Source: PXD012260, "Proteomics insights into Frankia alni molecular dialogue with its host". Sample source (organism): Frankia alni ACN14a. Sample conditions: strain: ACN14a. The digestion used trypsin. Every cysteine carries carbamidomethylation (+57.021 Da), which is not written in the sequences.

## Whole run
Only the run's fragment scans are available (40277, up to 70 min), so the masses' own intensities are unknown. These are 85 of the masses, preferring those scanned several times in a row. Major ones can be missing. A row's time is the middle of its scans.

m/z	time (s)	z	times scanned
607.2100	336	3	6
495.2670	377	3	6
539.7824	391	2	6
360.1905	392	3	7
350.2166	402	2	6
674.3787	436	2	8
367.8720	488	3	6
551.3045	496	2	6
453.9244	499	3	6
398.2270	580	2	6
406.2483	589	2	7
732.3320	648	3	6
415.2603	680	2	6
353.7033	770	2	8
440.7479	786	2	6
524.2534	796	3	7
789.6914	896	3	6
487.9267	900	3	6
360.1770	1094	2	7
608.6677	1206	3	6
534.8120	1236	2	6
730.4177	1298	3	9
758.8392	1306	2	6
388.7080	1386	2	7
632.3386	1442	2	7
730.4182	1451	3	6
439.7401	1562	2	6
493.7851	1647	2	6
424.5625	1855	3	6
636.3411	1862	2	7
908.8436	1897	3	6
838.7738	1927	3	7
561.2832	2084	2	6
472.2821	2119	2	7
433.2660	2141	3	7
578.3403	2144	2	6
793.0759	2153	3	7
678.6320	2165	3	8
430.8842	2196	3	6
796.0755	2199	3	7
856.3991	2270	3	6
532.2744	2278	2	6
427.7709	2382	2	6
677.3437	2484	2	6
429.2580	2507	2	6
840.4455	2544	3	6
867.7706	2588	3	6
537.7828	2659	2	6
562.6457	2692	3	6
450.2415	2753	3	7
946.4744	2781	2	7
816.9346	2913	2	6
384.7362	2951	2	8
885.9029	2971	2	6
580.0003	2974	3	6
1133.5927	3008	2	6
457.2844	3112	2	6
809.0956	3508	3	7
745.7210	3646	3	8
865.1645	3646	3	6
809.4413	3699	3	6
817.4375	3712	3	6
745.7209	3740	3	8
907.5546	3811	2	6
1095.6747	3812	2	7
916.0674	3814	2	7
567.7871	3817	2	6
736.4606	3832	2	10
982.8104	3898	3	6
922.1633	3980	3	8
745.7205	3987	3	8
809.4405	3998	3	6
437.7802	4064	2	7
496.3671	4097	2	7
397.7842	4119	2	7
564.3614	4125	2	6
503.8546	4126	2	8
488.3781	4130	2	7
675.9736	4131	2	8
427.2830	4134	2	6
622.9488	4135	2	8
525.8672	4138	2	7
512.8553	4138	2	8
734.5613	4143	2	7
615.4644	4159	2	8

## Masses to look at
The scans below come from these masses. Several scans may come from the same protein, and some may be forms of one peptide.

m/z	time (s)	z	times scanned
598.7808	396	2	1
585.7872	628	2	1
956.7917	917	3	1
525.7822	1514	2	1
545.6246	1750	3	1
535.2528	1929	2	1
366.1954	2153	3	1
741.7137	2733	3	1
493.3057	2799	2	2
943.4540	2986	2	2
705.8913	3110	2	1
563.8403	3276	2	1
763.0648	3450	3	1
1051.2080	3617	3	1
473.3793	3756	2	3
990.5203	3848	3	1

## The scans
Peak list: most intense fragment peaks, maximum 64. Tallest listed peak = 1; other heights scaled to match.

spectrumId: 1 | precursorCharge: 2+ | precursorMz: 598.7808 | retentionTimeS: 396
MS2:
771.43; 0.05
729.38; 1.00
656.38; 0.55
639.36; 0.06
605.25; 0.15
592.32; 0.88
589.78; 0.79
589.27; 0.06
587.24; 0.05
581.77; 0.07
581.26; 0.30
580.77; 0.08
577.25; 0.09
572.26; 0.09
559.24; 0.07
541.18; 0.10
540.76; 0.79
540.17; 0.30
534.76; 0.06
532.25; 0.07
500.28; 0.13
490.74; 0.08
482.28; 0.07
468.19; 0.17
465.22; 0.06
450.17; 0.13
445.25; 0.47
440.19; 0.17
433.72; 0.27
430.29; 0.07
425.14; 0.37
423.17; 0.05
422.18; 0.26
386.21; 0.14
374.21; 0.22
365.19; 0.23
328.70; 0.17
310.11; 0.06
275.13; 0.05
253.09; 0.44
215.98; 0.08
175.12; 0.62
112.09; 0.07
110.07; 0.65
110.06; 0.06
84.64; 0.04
Candidates:
  ESNHHFAGAAR (prob. 99%)
Source protein: ATPase involved in chromosome partitioning (FRAAL4238, Q0RHZ3)
Annotation:
imm. H 110.07
imm. R-NH3 112.09
y1+ 175.12
internal-HH 275.13
y7++ 365.19
y4+ 374.21
y8++ 433.72
a4+ 440.19
y5+ 445.25
b4-H2O+ 450.17
b4+ 468.19
y9++ 490.74
a5+ 577.25
b5-H2O+ 587.24
p-H2O++ 589.78
y6+ 592.32
b5+ 605.25
y7+ 729.38
Probable co-eluting peptide: DHGDDPEVRR, charge 2, m/z 598.28; its peaks: b2+ 253.09, b3+ 310.11, b4+ 425.14, y3+ 430.29, b5+ 540.17, y5+ 656.38

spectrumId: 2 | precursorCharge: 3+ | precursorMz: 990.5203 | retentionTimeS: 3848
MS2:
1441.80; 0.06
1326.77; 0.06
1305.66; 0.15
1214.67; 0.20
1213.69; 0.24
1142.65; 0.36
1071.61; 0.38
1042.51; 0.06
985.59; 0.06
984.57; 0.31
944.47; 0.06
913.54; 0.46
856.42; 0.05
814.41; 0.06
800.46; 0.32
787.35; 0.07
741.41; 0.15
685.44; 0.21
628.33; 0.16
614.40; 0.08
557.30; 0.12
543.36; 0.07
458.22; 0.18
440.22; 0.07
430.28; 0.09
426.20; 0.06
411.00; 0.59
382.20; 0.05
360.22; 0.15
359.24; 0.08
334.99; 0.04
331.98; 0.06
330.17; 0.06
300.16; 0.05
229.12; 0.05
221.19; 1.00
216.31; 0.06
Candidates: none found

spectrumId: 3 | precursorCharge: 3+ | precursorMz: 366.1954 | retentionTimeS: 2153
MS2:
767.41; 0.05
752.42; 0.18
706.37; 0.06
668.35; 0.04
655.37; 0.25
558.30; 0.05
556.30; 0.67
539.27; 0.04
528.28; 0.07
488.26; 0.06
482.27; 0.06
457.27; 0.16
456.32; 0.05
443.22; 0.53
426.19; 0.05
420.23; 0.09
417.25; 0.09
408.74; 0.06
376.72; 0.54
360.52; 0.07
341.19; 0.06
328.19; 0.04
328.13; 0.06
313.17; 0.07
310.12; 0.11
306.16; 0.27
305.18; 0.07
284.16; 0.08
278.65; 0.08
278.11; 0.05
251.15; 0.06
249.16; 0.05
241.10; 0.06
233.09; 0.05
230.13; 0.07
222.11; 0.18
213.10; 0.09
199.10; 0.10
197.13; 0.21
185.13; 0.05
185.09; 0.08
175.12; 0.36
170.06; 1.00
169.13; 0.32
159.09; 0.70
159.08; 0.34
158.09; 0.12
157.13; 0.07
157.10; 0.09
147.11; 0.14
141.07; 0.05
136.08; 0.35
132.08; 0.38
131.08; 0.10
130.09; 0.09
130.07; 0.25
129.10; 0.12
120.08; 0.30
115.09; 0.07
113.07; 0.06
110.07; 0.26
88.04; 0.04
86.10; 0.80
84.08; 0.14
Candidates:
  WASPVLHMR (prob. 99%)
Source protein: Cytochrome P450 (FRAAL3377, Q0RKD7)
Annotation:
imm. L/I 86.10
imm. H 110.07
internal-AS-CO 131.08
internal-AS-H2O 141.07
internal-SP-CO 157.10
y1-NH3+ 158.09
internal-AS 159.08
imm. W 159.09
internal-PV-CO 169.13
y1+ 175.12
internal-SP 185.09
internal-PV 197.13
y3++ 222.11
a2+ 230.13
internal-LH 251.15
y4++ 278.65
internal-SPV 284.16
y2+ 306.16
y5++ 328.19
p-NH3+++ 360.52
y6++ 376.72
y7++ 420.23
y3-NH3+ 426.19
y3+ 443.22
y4-NH3+ 539.27
y4+ 556.30
y5+ 655.37
y6+ 752.42

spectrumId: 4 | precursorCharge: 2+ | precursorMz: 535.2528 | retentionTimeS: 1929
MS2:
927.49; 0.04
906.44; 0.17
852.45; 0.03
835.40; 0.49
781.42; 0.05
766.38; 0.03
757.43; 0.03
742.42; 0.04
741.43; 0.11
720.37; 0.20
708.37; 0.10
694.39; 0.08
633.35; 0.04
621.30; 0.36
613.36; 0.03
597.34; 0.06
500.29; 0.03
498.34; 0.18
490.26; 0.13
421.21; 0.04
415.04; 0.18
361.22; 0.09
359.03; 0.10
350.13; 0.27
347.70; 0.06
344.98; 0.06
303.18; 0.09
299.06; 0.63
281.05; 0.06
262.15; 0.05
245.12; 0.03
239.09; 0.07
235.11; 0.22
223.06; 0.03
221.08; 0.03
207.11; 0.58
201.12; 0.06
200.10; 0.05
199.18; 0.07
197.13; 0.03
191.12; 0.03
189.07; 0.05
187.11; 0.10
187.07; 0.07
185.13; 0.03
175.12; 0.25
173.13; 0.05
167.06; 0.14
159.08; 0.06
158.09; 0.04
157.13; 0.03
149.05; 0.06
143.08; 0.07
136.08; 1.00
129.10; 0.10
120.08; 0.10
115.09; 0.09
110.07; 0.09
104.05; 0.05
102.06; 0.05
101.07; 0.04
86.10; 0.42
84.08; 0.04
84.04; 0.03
Candidates:
  YADVMEVSR (prob. 99%)
Source protein: Cytochrome P450 (FRAAL3377, Q0RKD7)
Annotation:
imm. E-H2O 84.04
imm. E 102.06
imm. M 104.05
imm. Y 136.08
y1-NH3+ 158.09
internal-AD-CO 159.08
y1+ 175.12
internal-AD 187.07
internal-VS 187.11
a2+ 207.11
b2+ 235.11
y2-NH3+ 245.12
y2+ 262.15
b3+ 350.13
y3+ 361.22
y4+ 490.26
y5+ 621.30
y6+ 720.37
y7+ 835.40
y8+ 906.44
Probable co-eluting peptide: MGVSPPVPER, charge 2, m/z 534.78; its peaks: b2+ 189.07, y4+ 500.29, y5+ 597.34, y6+ 694.39, y7+ 781.42

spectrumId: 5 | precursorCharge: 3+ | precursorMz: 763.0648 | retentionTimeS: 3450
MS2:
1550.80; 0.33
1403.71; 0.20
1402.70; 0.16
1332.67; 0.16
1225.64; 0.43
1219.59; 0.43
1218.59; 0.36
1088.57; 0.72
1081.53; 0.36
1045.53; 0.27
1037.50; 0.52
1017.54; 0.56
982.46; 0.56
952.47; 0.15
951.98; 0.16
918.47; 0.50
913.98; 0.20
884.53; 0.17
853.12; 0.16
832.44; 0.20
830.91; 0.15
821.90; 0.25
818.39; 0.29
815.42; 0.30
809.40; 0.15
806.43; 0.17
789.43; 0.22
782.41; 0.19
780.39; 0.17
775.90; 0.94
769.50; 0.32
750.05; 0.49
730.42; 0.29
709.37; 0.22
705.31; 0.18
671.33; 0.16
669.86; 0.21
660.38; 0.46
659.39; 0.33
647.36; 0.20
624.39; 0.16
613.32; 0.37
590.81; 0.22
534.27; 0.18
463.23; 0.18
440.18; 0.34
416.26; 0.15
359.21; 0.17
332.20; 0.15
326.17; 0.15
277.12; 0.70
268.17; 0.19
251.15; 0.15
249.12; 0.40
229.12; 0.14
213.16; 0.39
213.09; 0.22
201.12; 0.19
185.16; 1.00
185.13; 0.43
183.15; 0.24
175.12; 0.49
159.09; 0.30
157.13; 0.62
Candidates:
  ALFEYLPDIHAVEEPQFLR (prob. 99%)
Source protein: Cytochrome P450 (FRAAL3377, Q0RKD7)
Annotation:
a2+ 157.13
y1+ 175.12
b2+ 185.13
internal-LPD 326.17
b3+ 332.20
internal-FEY 440.18
internal-PDIH 463.23
internal-PDIHA 534.27
y10++ 613.32
y5+ 660.38
y11++ 669.86
y13++ 775.90
y6+ 789.43
y14++ 832.44
y15++ 913.98
y7+ 918.47
y8+ 1017.54
y9+ 1088.57
y10+ 1225.64
y13+ 1550.80

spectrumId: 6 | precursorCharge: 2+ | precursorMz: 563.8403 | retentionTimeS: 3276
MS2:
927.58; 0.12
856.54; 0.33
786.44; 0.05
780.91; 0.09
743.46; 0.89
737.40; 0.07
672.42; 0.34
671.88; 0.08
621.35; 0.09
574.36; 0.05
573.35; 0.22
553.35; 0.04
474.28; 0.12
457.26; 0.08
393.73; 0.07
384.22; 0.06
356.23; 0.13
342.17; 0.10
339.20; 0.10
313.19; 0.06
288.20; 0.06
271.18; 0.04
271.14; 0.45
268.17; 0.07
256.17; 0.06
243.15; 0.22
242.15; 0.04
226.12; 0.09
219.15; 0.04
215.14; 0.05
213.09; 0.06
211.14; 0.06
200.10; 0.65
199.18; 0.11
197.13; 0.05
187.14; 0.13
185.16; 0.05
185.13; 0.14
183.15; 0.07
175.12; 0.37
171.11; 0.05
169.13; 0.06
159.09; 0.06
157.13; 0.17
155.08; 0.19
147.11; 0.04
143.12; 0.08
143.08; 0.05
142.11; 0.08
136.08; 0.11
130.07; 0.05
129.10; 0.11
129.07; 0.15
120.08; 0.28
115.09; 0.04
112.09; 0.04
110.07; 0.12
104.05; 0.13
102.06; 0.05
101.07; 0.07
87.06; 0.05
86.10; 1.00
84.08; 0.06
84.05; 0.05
Candidates:
  AGAAIAVVWLR (prob. 99%)
Source protein: P-loop ATPase (FRAAL0809, Q0RSI4)
Annotation:
imm. L/I 86.10
a2+ 101.07
imm. R-NH3 112.09
internal-AA-CO 115.09
b2+ 129.07
internal-AA 143.08
internal-AV-CO 143.12
internal-AI-CO 157.13
imm. W 159.09
internal-AV 171.11
y1+ 175.12
internal-AI 185.13
b3+ 200.10
a4+ 243.15
internal-AAI 256.17
b4+ 271.14
y2-NH3+ 271.18
y2+ 288.20
internal-GAAI 313.19
a5+ 356.23
b5+ 384.22
y3-NH3+ 457.26
y3+ 474.28
y4+ 573.35
y5+ 672.42
y6+ 743.46
y7+ 856.54
y8+ 927.58

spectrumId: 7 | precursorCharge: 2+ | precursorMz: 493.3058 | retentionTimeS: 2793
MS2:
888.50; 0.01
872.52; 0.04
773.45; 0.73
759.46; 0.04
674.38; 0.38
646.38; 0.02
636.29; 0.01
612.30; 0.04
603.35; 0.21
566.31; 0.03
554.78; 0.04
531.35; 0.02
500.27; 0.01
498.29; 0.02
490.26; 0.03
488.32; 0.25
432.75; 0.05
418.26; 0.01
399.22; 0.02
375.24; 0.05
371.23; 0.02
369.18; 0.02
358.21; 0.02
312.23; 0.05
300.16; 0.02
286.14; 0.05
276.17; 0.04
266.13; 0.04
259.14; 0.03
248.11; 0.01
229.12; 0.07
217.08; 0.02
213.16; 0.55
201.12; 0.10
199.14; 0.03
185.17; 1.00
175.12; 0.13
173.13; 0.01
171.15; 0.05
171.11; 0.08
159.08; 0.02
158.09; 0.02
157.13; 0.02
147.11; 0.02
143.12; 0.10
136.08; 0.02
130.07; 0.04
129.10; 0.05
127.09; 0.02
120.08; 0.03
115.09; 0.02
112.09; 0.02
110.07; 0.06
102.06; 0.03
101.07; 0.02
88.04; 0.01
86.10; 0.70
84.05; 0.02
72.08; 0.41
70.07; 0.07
Candidates:
  LVVADLVTR (prob. 99%)
Source protein: Uncharacterized protein (FRAAL5750, Q0RDT4)
Annotation:
imm. V 72.08
imm. L/I 86.10
imm. D 88.04
imm. R-NH3 112.09
internal-VA-CO 143.12
y1-NH3+ 158.09
internal-VA 171.11
internal-VV-CO 171.15
internal-VT-CO 173.13
y1+ 175.12
a2+ 185.17
internal-VV 199.14
internal-VT 201.12
b2+ 213.16
internal-DL 229.12
y2-NH3+ 259.14
y2+ 276.17
internal-VAD 286.14
internal-ADL 300.16
b3+ 312.23
y3-NH3+ 358.21
y3+ 375.24
internal-VADL 399.22
y4+ 488.32
b5+ 498.29
y5+ 603.35
y6+ 674.38
y7+ 773.45
y8+ 872.52

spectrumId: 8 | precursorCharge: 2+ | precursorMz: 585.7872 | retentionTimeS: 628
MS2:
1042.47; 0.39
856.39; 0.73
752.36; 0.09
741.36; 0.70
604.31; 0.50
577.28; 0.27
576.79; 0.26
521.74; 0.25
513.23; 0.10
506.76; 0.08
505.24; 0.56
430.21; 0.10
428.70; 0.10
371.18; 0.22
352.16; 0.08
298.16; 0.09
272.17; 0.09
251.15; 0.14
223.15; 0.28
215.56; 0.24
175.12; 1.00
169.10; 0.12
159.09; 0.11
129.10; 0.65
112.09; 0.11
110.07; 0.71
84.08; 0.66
Candidates:
  KWDHVSQDR (prob. 99%)
Source protein: P-loop ATPase (FRAAL0809, Q0RSI4)
Annotation:
imm. K-NH3 84.08
imm. H 110.07
imm. R-NH3 112.09
imm. W 159.09
y1+ 175.12
b2-NH3+ 298.16
internal-DHV 352.16
y6++ 371.18
y7++ 428.70
b3+ 430.21
y4+ 505.24
y8-NH3++ 513.23
y8++ 521.74
p-NH3++ 577.28
y5+ 604.31
y6+ 741.36
y7+ 856.39
y8+ 1042.47

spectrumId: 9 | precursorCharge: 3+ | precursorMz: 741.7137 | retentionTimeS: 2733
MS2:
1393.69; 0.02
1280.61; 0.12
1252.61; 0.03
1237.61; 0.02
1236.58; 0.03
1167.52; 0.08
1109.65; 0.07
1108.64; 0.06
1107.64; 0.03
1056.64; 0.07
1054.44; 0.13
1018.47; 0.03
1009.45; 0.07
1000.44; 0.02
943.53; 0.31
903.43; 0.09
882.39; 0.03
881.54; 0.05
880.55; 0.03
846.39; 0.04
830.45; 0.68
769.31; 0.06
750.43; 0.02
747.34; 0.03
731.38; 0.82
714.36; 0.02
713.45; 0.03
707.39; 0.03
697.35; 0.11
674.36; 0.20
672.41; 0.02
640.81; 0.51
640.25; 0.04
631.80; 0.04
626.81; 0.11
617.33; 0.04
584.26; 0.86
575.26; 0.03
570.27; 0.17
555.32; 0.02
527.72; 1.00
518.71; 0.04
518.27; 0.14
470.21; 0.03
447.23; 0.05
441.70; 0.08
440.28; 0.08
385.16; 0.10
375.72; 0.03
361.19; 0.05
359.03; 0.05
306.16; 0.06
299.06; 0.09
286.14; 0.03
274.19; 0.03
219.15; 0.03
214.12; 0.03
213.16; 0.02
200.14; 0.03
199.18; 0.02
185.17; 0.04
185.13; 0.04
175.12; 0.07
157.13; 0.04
Candidates:
  ACRDHEIGDLLIVGGVAANSR (prob. 99%)
Source protein: tRNA N6-adenosine threonylcarbamoyltransferase (tsaD, Q0RM11)
Annotation:
y1+ 175.12
internal-IV-CO 185.17
internal-IV 213.16
internal-VGG 214.12
internal-IGD 286.14
b6++ 385.16
b7++ 441.70
y4+ 447.23
b8++ 470.21
y5+ 518.27
b9-H2O++ 518.71
b9++ 527.72
b10-H2O++ 575.26
b10++ 584.26
y6+ 617.33
b11-H2O++ 631.80
b11++ 640.81
y7+ 674.36
b12++ 697.35
y8+ 731.38
b6+ 769.31
y9+ 830.45
b7+ 882.39
y10+ 943.53
b9+ 1054.44
b10+ 1167.52
a11+ 1252.61
b11+ 1280.61
b12+ 1393.69

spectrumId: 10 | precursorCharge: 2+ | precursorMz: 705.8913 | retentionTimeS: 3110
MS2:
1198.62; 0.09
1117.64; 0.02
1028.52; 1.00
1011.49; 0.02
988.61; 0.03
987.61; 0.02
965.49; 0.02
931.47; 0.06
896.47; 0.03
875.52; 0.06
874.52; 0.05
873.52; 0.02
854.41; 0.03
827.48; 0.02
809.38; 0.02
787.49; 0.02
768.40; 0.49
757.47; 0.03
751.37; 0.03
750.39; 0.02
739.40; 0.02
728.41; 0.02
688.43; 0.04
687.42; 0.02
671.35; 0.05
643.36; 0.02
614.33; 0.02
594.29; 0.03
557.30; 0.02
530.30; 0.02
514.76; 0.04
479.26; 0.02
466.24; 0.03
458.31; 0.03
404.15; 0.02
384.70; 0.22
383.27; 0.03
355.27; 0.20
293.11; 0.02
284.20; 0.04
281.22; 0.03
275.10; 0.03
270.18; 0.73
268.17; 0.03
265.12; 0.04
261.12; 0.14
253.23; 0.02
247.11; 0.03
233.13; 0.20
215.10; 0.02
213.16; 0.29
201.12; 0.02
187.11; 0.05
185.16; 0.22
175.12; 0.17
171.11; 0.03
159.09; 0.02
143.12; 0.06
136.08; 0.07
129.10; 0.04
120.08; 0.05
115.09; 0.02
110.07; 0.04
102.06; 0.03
Candidates:
  VLGLPYPGGPAVDR (prob. 99%)
Source protein: tRNA N6-adenosine threonylcarbamoyltransferase (tsaD, Q0RM11)
Annotation:
imm. Y 136.08
internal-LG-CO 143.12
internal-LG 171.11
y1+ 175.12
a2+ 185.16
internal-VD-CO 187.11
b2+ 213.16
internal-VD 215.10
internal-PY-CO 233.13
internal-PY 261.12
internal-GLP 268.17
b3+ 270.18
internal-LGL 284.20
a4+ 355.27
b4+ 383.27
y8++ 384.70
y9++ 466.24
internal-PGGPAV 479.26
y10++ 514.76
y5+ 557.30
y6+ 614.33
y7+ 671.35
y8-H2O+ 750.39
y8-NH3+ 751.37
y8+ 768.40
y9+ 931.47
y10-NH3+ 1011.49
y10+ 1028.52
y12+ 1198.62

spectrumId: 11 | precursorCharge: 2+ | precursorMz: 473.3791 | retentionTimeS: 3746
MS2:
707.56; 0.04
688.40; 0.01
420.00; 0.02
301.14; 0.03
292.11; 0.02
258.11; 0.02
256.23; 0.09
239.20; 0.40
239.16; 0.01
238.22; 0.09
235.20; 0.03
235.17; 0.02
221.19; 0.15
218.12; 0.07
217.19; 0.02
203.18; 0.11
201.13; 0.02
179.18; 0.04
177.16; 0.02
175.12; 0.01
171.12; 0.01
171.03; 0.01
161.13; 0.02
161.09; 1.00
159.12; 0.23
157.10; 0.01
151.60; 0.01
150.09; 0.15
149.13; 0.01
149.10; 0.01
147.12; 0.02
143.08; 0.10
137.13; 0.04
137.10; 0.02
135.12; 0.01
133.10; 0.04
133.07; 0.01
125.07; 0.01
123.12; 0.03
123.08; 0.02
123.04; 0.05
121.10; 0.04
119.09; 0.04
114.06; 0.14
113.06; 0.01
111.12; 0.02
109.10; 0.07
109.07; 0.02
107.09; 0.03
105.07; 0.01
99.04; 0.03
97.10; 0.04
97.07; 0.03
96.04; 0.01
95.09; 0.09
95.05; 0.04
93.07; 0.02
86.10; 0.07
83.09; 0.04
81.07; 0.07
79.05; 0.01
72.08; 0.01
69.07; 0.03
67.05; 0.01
Candidates: no confident match

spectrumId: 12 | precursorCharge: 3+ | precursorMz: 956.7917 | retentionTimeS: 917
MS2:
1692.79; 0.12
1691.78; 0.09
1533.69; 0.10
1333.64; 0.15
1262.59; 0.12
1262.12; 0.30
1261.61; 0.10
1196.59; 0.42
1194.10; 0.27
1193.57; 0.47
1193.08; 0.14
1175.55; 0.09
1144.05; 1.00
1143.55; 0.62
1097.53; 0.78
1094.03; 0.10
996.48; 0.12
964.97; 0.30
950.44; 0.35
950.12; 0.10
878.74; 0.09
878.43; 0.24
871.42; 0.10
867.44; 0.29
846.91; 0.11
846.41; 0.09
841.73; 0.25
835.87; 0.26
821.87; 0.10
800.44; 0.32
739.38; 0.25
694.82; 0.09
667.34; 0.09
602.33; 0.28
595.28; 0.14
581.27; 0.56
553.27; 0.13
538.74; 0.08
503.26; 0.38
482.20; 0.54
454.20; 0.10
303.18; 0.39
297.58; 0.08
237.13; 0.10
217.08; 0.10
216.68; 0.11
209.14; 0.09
Candidates: no confident match

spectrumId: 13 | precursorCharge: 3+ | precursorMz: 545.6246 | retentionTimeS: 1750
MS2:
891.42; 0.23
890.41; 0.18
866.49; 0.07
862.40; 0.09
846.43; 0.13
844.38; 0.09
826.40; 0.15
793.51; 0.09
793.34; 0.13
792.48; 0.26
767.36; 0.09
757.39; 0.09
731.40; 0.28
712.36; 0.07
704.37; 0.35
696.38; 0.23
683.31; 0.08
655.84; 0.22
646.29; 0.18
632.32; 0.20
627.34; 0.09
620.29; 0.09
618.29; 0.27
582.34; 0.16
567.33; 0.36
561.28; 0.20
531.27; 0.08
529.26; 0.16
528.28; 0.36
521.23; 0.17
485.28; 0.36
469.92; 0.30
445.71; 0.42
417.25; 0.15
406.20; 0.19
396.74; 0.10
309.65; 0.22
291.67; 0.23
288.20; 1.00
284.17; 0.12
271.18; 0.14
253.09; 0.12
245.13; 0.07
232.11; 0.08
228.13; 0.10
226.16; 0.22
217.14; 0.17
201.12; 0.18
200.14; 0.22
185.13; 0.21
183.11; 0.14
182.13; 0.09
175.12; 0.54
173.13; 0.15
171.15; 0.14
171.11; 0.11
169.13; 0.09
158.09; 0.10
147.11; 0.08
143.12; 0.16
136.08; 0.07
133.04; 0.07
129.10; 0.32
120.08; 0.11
Candidates:
  GGLPGGSKDGLGGPPGGRV (prob. 90%)
Source protein: Uncharacterized protein (FRAAL5750, Q0RDT4)
Annotation:
a3+ 200.14
b3+ 228.13
y6++ 291.67
y16+++ 469.92
y5+ 485.28
y6+ 582.34
y14++ 627.34
y15++ 655.84
y8+ 696.38
y16++ 704.37
b10+ 826.40
y10+ 866.49

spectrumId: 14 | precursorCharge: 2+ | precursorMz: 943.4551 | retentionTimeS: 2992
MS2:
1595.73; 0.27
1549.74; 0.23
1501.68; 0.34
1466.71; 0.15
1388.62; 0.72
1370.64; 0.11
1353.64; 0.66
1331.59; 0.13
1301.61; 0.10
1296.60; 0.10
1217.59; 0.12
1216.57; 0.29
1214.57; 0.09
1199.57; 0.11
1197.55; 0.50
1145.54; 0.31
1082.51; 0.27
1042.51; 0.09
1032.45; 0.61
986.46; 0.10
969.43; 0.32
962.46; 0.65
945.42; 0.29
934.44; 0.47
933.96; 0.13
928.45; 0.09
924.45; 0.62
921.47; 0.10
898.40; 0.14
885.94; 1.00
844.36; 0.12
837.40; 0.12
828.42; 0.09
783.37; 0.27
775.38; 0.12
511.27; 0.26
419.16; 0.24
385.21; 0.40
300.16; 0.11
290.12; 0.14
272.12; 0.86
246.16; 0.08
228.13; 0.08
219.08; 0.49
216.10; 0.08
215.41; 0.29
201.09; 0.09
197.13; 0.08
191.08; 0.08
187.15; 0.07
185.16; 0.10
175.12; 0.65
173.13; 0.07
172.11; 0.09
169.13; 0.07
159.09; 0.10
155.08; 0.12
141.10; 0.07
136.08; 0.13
Candidates:
  DGVLLGDALSTSMDQHAR (prob. 99%)
Source protein: tRNA N6-adenosine threonylcarbamoyltransferase (tsaD, Q0RM11)
Annotation:
y1+ 175.12
internal-SM-CO 191.08
internal-SM 219.08
y2+ 246.16
b3+ 272.12
b4+ 385.21
y4+ 511.27
y7+ 844.36
y17++ 885.94
p-H2O++ 934.44
y8+ 945.42
y9+ 1032.45
y10+ 1145.54
y11+ 1216.57
y12+ 1331.59
y13+ 1388.62
y14+ 1501.68
Probable co-eluting peptide: DALREYVDSFQATSAGR, charge 2, m/z 943.45; its peaks: b3+ 300.16, y9+ 924.45, b8+ 962.46, y12+ 1301.61

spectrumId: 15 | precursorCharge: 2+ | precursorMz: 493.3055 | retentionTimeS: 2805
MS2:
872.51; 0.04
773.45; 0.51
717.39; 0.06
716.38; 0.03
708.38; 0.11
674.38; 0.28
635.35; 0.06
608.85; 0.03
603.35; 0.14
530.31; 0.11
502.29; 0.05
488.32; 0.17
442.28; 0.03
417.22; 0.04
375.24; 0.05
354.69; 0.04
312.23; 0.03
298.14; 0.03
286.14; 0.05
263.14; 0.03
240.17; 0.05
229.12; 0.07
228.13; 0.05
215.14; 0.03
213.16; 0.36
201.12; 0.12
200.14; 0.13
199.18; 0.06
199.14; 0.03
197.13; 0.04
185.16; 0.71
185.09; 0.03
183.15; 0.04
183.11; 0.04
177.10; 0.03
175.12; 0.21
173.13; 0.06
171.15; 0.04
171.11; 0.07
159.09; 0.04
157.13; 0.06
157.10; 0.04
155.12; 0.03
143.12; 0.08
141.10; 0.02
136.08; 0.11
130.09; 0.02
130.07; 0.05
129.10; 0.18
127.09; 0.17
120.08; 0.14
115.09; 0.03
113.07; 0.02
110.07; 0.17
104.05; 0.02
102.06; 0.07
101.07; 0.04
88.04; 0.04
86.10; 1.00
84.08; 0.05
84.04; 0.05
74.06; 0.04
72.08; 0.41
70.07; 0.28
Same precursor as scan 7 and at about the same time. The peaks in common include that scan's b3+, y1+, y3+, y4+, y5+, y6+, y7+ and y8+.
Candidates:
  LVVADLVTR (prob. 99%)
Source protein: Uncharacterized protein (FRAAL5750, Q0RDT4)
Annotation:
imm. V 72.08
imm. T 74.06
imm. L/I 86.10
imm. D 88.04
internal-VA-CO 143.12
internal-VA 171.11
internal-VV-CO 171.15
internal-VT-CO 173.13
y1+ 175.12
internal-VT-H2O 183.11
a2+ 185.16
internal-VV 199.14
internal-VT 201.12
b2+ 213.16
internal-DL 229.12
internal-VAD 286.14
b3+ 312.23
y3+ 375.24
y4+ 488.32
y5+ 603.35
y6+ 674.38
y7+ 773.45
y8+ 872.51

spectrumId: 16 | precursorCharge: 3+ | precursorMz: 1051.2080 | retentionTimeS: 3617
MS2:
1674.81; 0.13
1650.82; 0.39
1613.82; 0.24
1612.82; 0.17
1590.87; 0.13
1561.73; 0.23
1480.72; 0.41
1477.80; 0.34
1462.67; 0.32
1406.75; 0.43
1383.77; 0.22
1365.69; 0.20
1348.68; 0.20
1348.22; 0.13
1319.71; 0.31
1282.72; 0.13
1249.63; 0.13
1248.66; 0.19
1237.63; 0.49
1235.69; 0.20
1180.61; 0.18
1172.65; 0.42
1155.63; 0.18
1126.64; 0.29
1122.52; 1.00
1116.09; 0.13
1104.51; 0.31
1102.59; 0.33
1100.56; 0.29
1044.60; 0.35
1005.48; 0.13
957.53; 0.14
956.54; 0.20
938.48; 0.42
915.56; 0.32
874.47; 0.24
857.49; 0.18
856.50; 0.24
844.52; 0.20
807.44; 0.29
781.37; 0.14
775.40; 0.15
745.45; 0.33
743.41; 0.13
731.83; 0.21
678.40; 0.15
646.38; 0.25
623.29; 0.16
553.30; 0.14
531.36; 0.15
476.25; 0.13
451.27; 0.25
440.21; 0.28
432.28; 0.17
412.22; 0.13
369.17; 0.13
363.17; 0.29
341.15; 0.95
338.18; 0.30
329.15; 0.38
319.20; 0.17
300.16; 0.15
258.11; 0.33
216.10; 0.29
Candidates:
  WVEAHPDSTVPAGDVIASFQEAVVDVLTAK (prob. 99%)
Source protein: tRNA N6-adenosine threonylcarbamoyltransferase (tsaD, Q0RM11)
Annotation:
internal-VEA 300.16
y3+ 319.20
internal-QEA 329.15
internal-PAGD 341.15
internal-SFQ 363.17
y4+ 432.28
internal-PAGDV 440.21
y5+ 531.36
internal-PAGDVI 553.30
b5+ 623.29
y6+ 646.38
b14++ 731.83
y7+ 745.45
b15++ 781.37
y8+ 844.52
y9+ 915.56
y10+ 1044.60
b10-H2O+ 1104.51
b10+ 1122.52
y11-NH3+ 1155.63
y11+ 1172.65
y12+ 1319.71
y13+ 1406.75
b14+ 1462.67
y14+ 1477.80
b15+ 1561.73
y15+ 1590.87
b16+ 1674.81

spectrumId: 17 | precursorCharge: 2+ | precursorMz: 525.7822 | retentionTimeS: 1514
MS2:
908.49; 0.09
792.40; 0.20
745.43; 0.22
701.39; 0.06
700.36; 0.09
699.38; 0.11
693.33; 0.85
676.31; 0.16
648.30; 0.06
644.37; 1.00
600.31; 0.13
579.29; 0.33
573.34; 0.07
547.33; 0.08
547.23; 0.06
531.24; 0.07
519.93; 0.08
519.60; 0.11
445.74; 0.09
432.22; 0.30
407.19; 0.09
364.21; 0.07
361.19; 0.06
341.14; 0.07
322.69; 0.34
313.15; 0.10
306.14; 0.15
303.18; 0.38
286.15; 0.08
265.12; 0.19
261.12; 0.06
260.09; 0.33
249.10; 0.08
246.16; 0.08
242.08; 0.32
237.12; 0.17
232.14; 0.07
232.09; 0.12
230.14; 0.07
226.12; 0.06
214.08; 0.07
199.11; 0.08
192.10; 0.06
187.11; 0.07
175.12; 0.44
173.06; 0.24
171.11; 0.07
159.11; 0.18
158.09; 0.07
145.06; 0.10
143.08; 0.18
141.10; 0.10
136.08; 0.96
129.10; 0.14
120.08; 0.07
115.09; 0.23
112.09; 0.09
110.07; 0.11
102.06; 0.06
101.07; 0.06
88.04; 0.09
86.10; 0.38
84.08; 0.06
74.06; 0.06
Candidates:
  AAYTPTTVRA (prob. 99%)
Source protein: Cytochrome P450 (FRAAL3377, Q0RKD7)
Annotation:
imm. T 74.06
imm. R-NH3 112.09
a2+ 115.09
imm. Y 136.08
b2+ 143.08
y2+ 246.16
b3+ 306.14
y6++ 322.69
y7-H2O++ 364.21
b4+ 407.19
y8-H2O++ 445.74
y6+ 644.37
y7+ 745.43
y8+ 908.49
Probable co-eluting peptide: DGSVNFEQR, charge 2, m/z 526.24; its peaks: b2+ 173.06, y1+ 175.12, b3+ 260.09, y2+ 303.18, y3+ 432.22, y4+ 579.29, y5+ 693.33, y6+ 792.40

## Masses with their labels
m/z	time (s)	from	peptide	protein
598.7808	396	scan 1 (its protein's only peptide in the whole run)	ESNHHFAGAAR	ATPase involved in chromosome partitioning (Q0RHZ3) (rests on one peptide)
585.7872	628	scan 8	KWDHVSQDR	P-loop ATPase (Q0RSI4)
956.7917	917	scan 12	not assigned	-
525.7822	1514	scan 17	AAYTPTTVRA	Cytochrome P450 (Q0RKD7)
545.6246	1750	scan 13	GGLPGGSKDGLGGPPGGRV	Uncharacterized protein (Q0RDT4)
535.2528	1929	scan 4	YADVMEVSR	Cytochrome P450 (Q0RKD7)
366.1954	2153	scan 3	WASPVLHMR	Cytochrome P450 (Q0RKD7)
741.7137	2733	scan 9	ACRDHEIGDLLIVGGVAANSR	tsaD
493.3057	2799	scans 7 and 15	LVVADLVTR	Uncharacterized protein (Q0RDT4)
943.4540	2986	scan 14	DGVLLGDALSTSMDQHAR	tsaD
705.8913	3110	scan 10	VLGLPYPGGPAVDR	tsaD
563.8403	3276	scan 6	AGAAIAVVWLR	P-loop ATPase (Q0RSI4)
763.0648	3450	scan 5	ALFEYLPDIHAVEEPQFLR	Cytochrome P450 (Q0RKD7)
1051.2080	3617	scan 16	WVEAHPDSTVPAGDVIASFQEAVVDVLTAK	tsaD
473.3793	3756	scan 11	not assigned	-
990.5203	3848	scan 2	not assigned	-

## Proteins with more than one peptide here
- Scans 3, 4, 5 and 17: 4 peptides of Cytochrome P450 (FRAAL3377, Q0RKD7). These scans cover residues 58-66, 295-303, 381-399 and 411-420 of its 420 residues.
- Scans 6 and 8: 2 peptides of P-loop ATPase (FRAAL0809, Q0RSI4). These scans cover residues 42-50 and 300-310 of its 380 residues.
- Scans 7, 13 and 15: 2 peptides of Uncharacterized protein (FRAAL5750, Q0RDT4). These scans cover residues 382-390 and 578-596 of its 596 residues.
- Scans 9, 10, 14 and 16: 4 peptides of tRNA N6-adenosine threonylcarbamoyltransferase (tsaD, Q0RM11). These scans cover residues 26-43, 179-192, 230-259 and 263-283 of its 356 residues.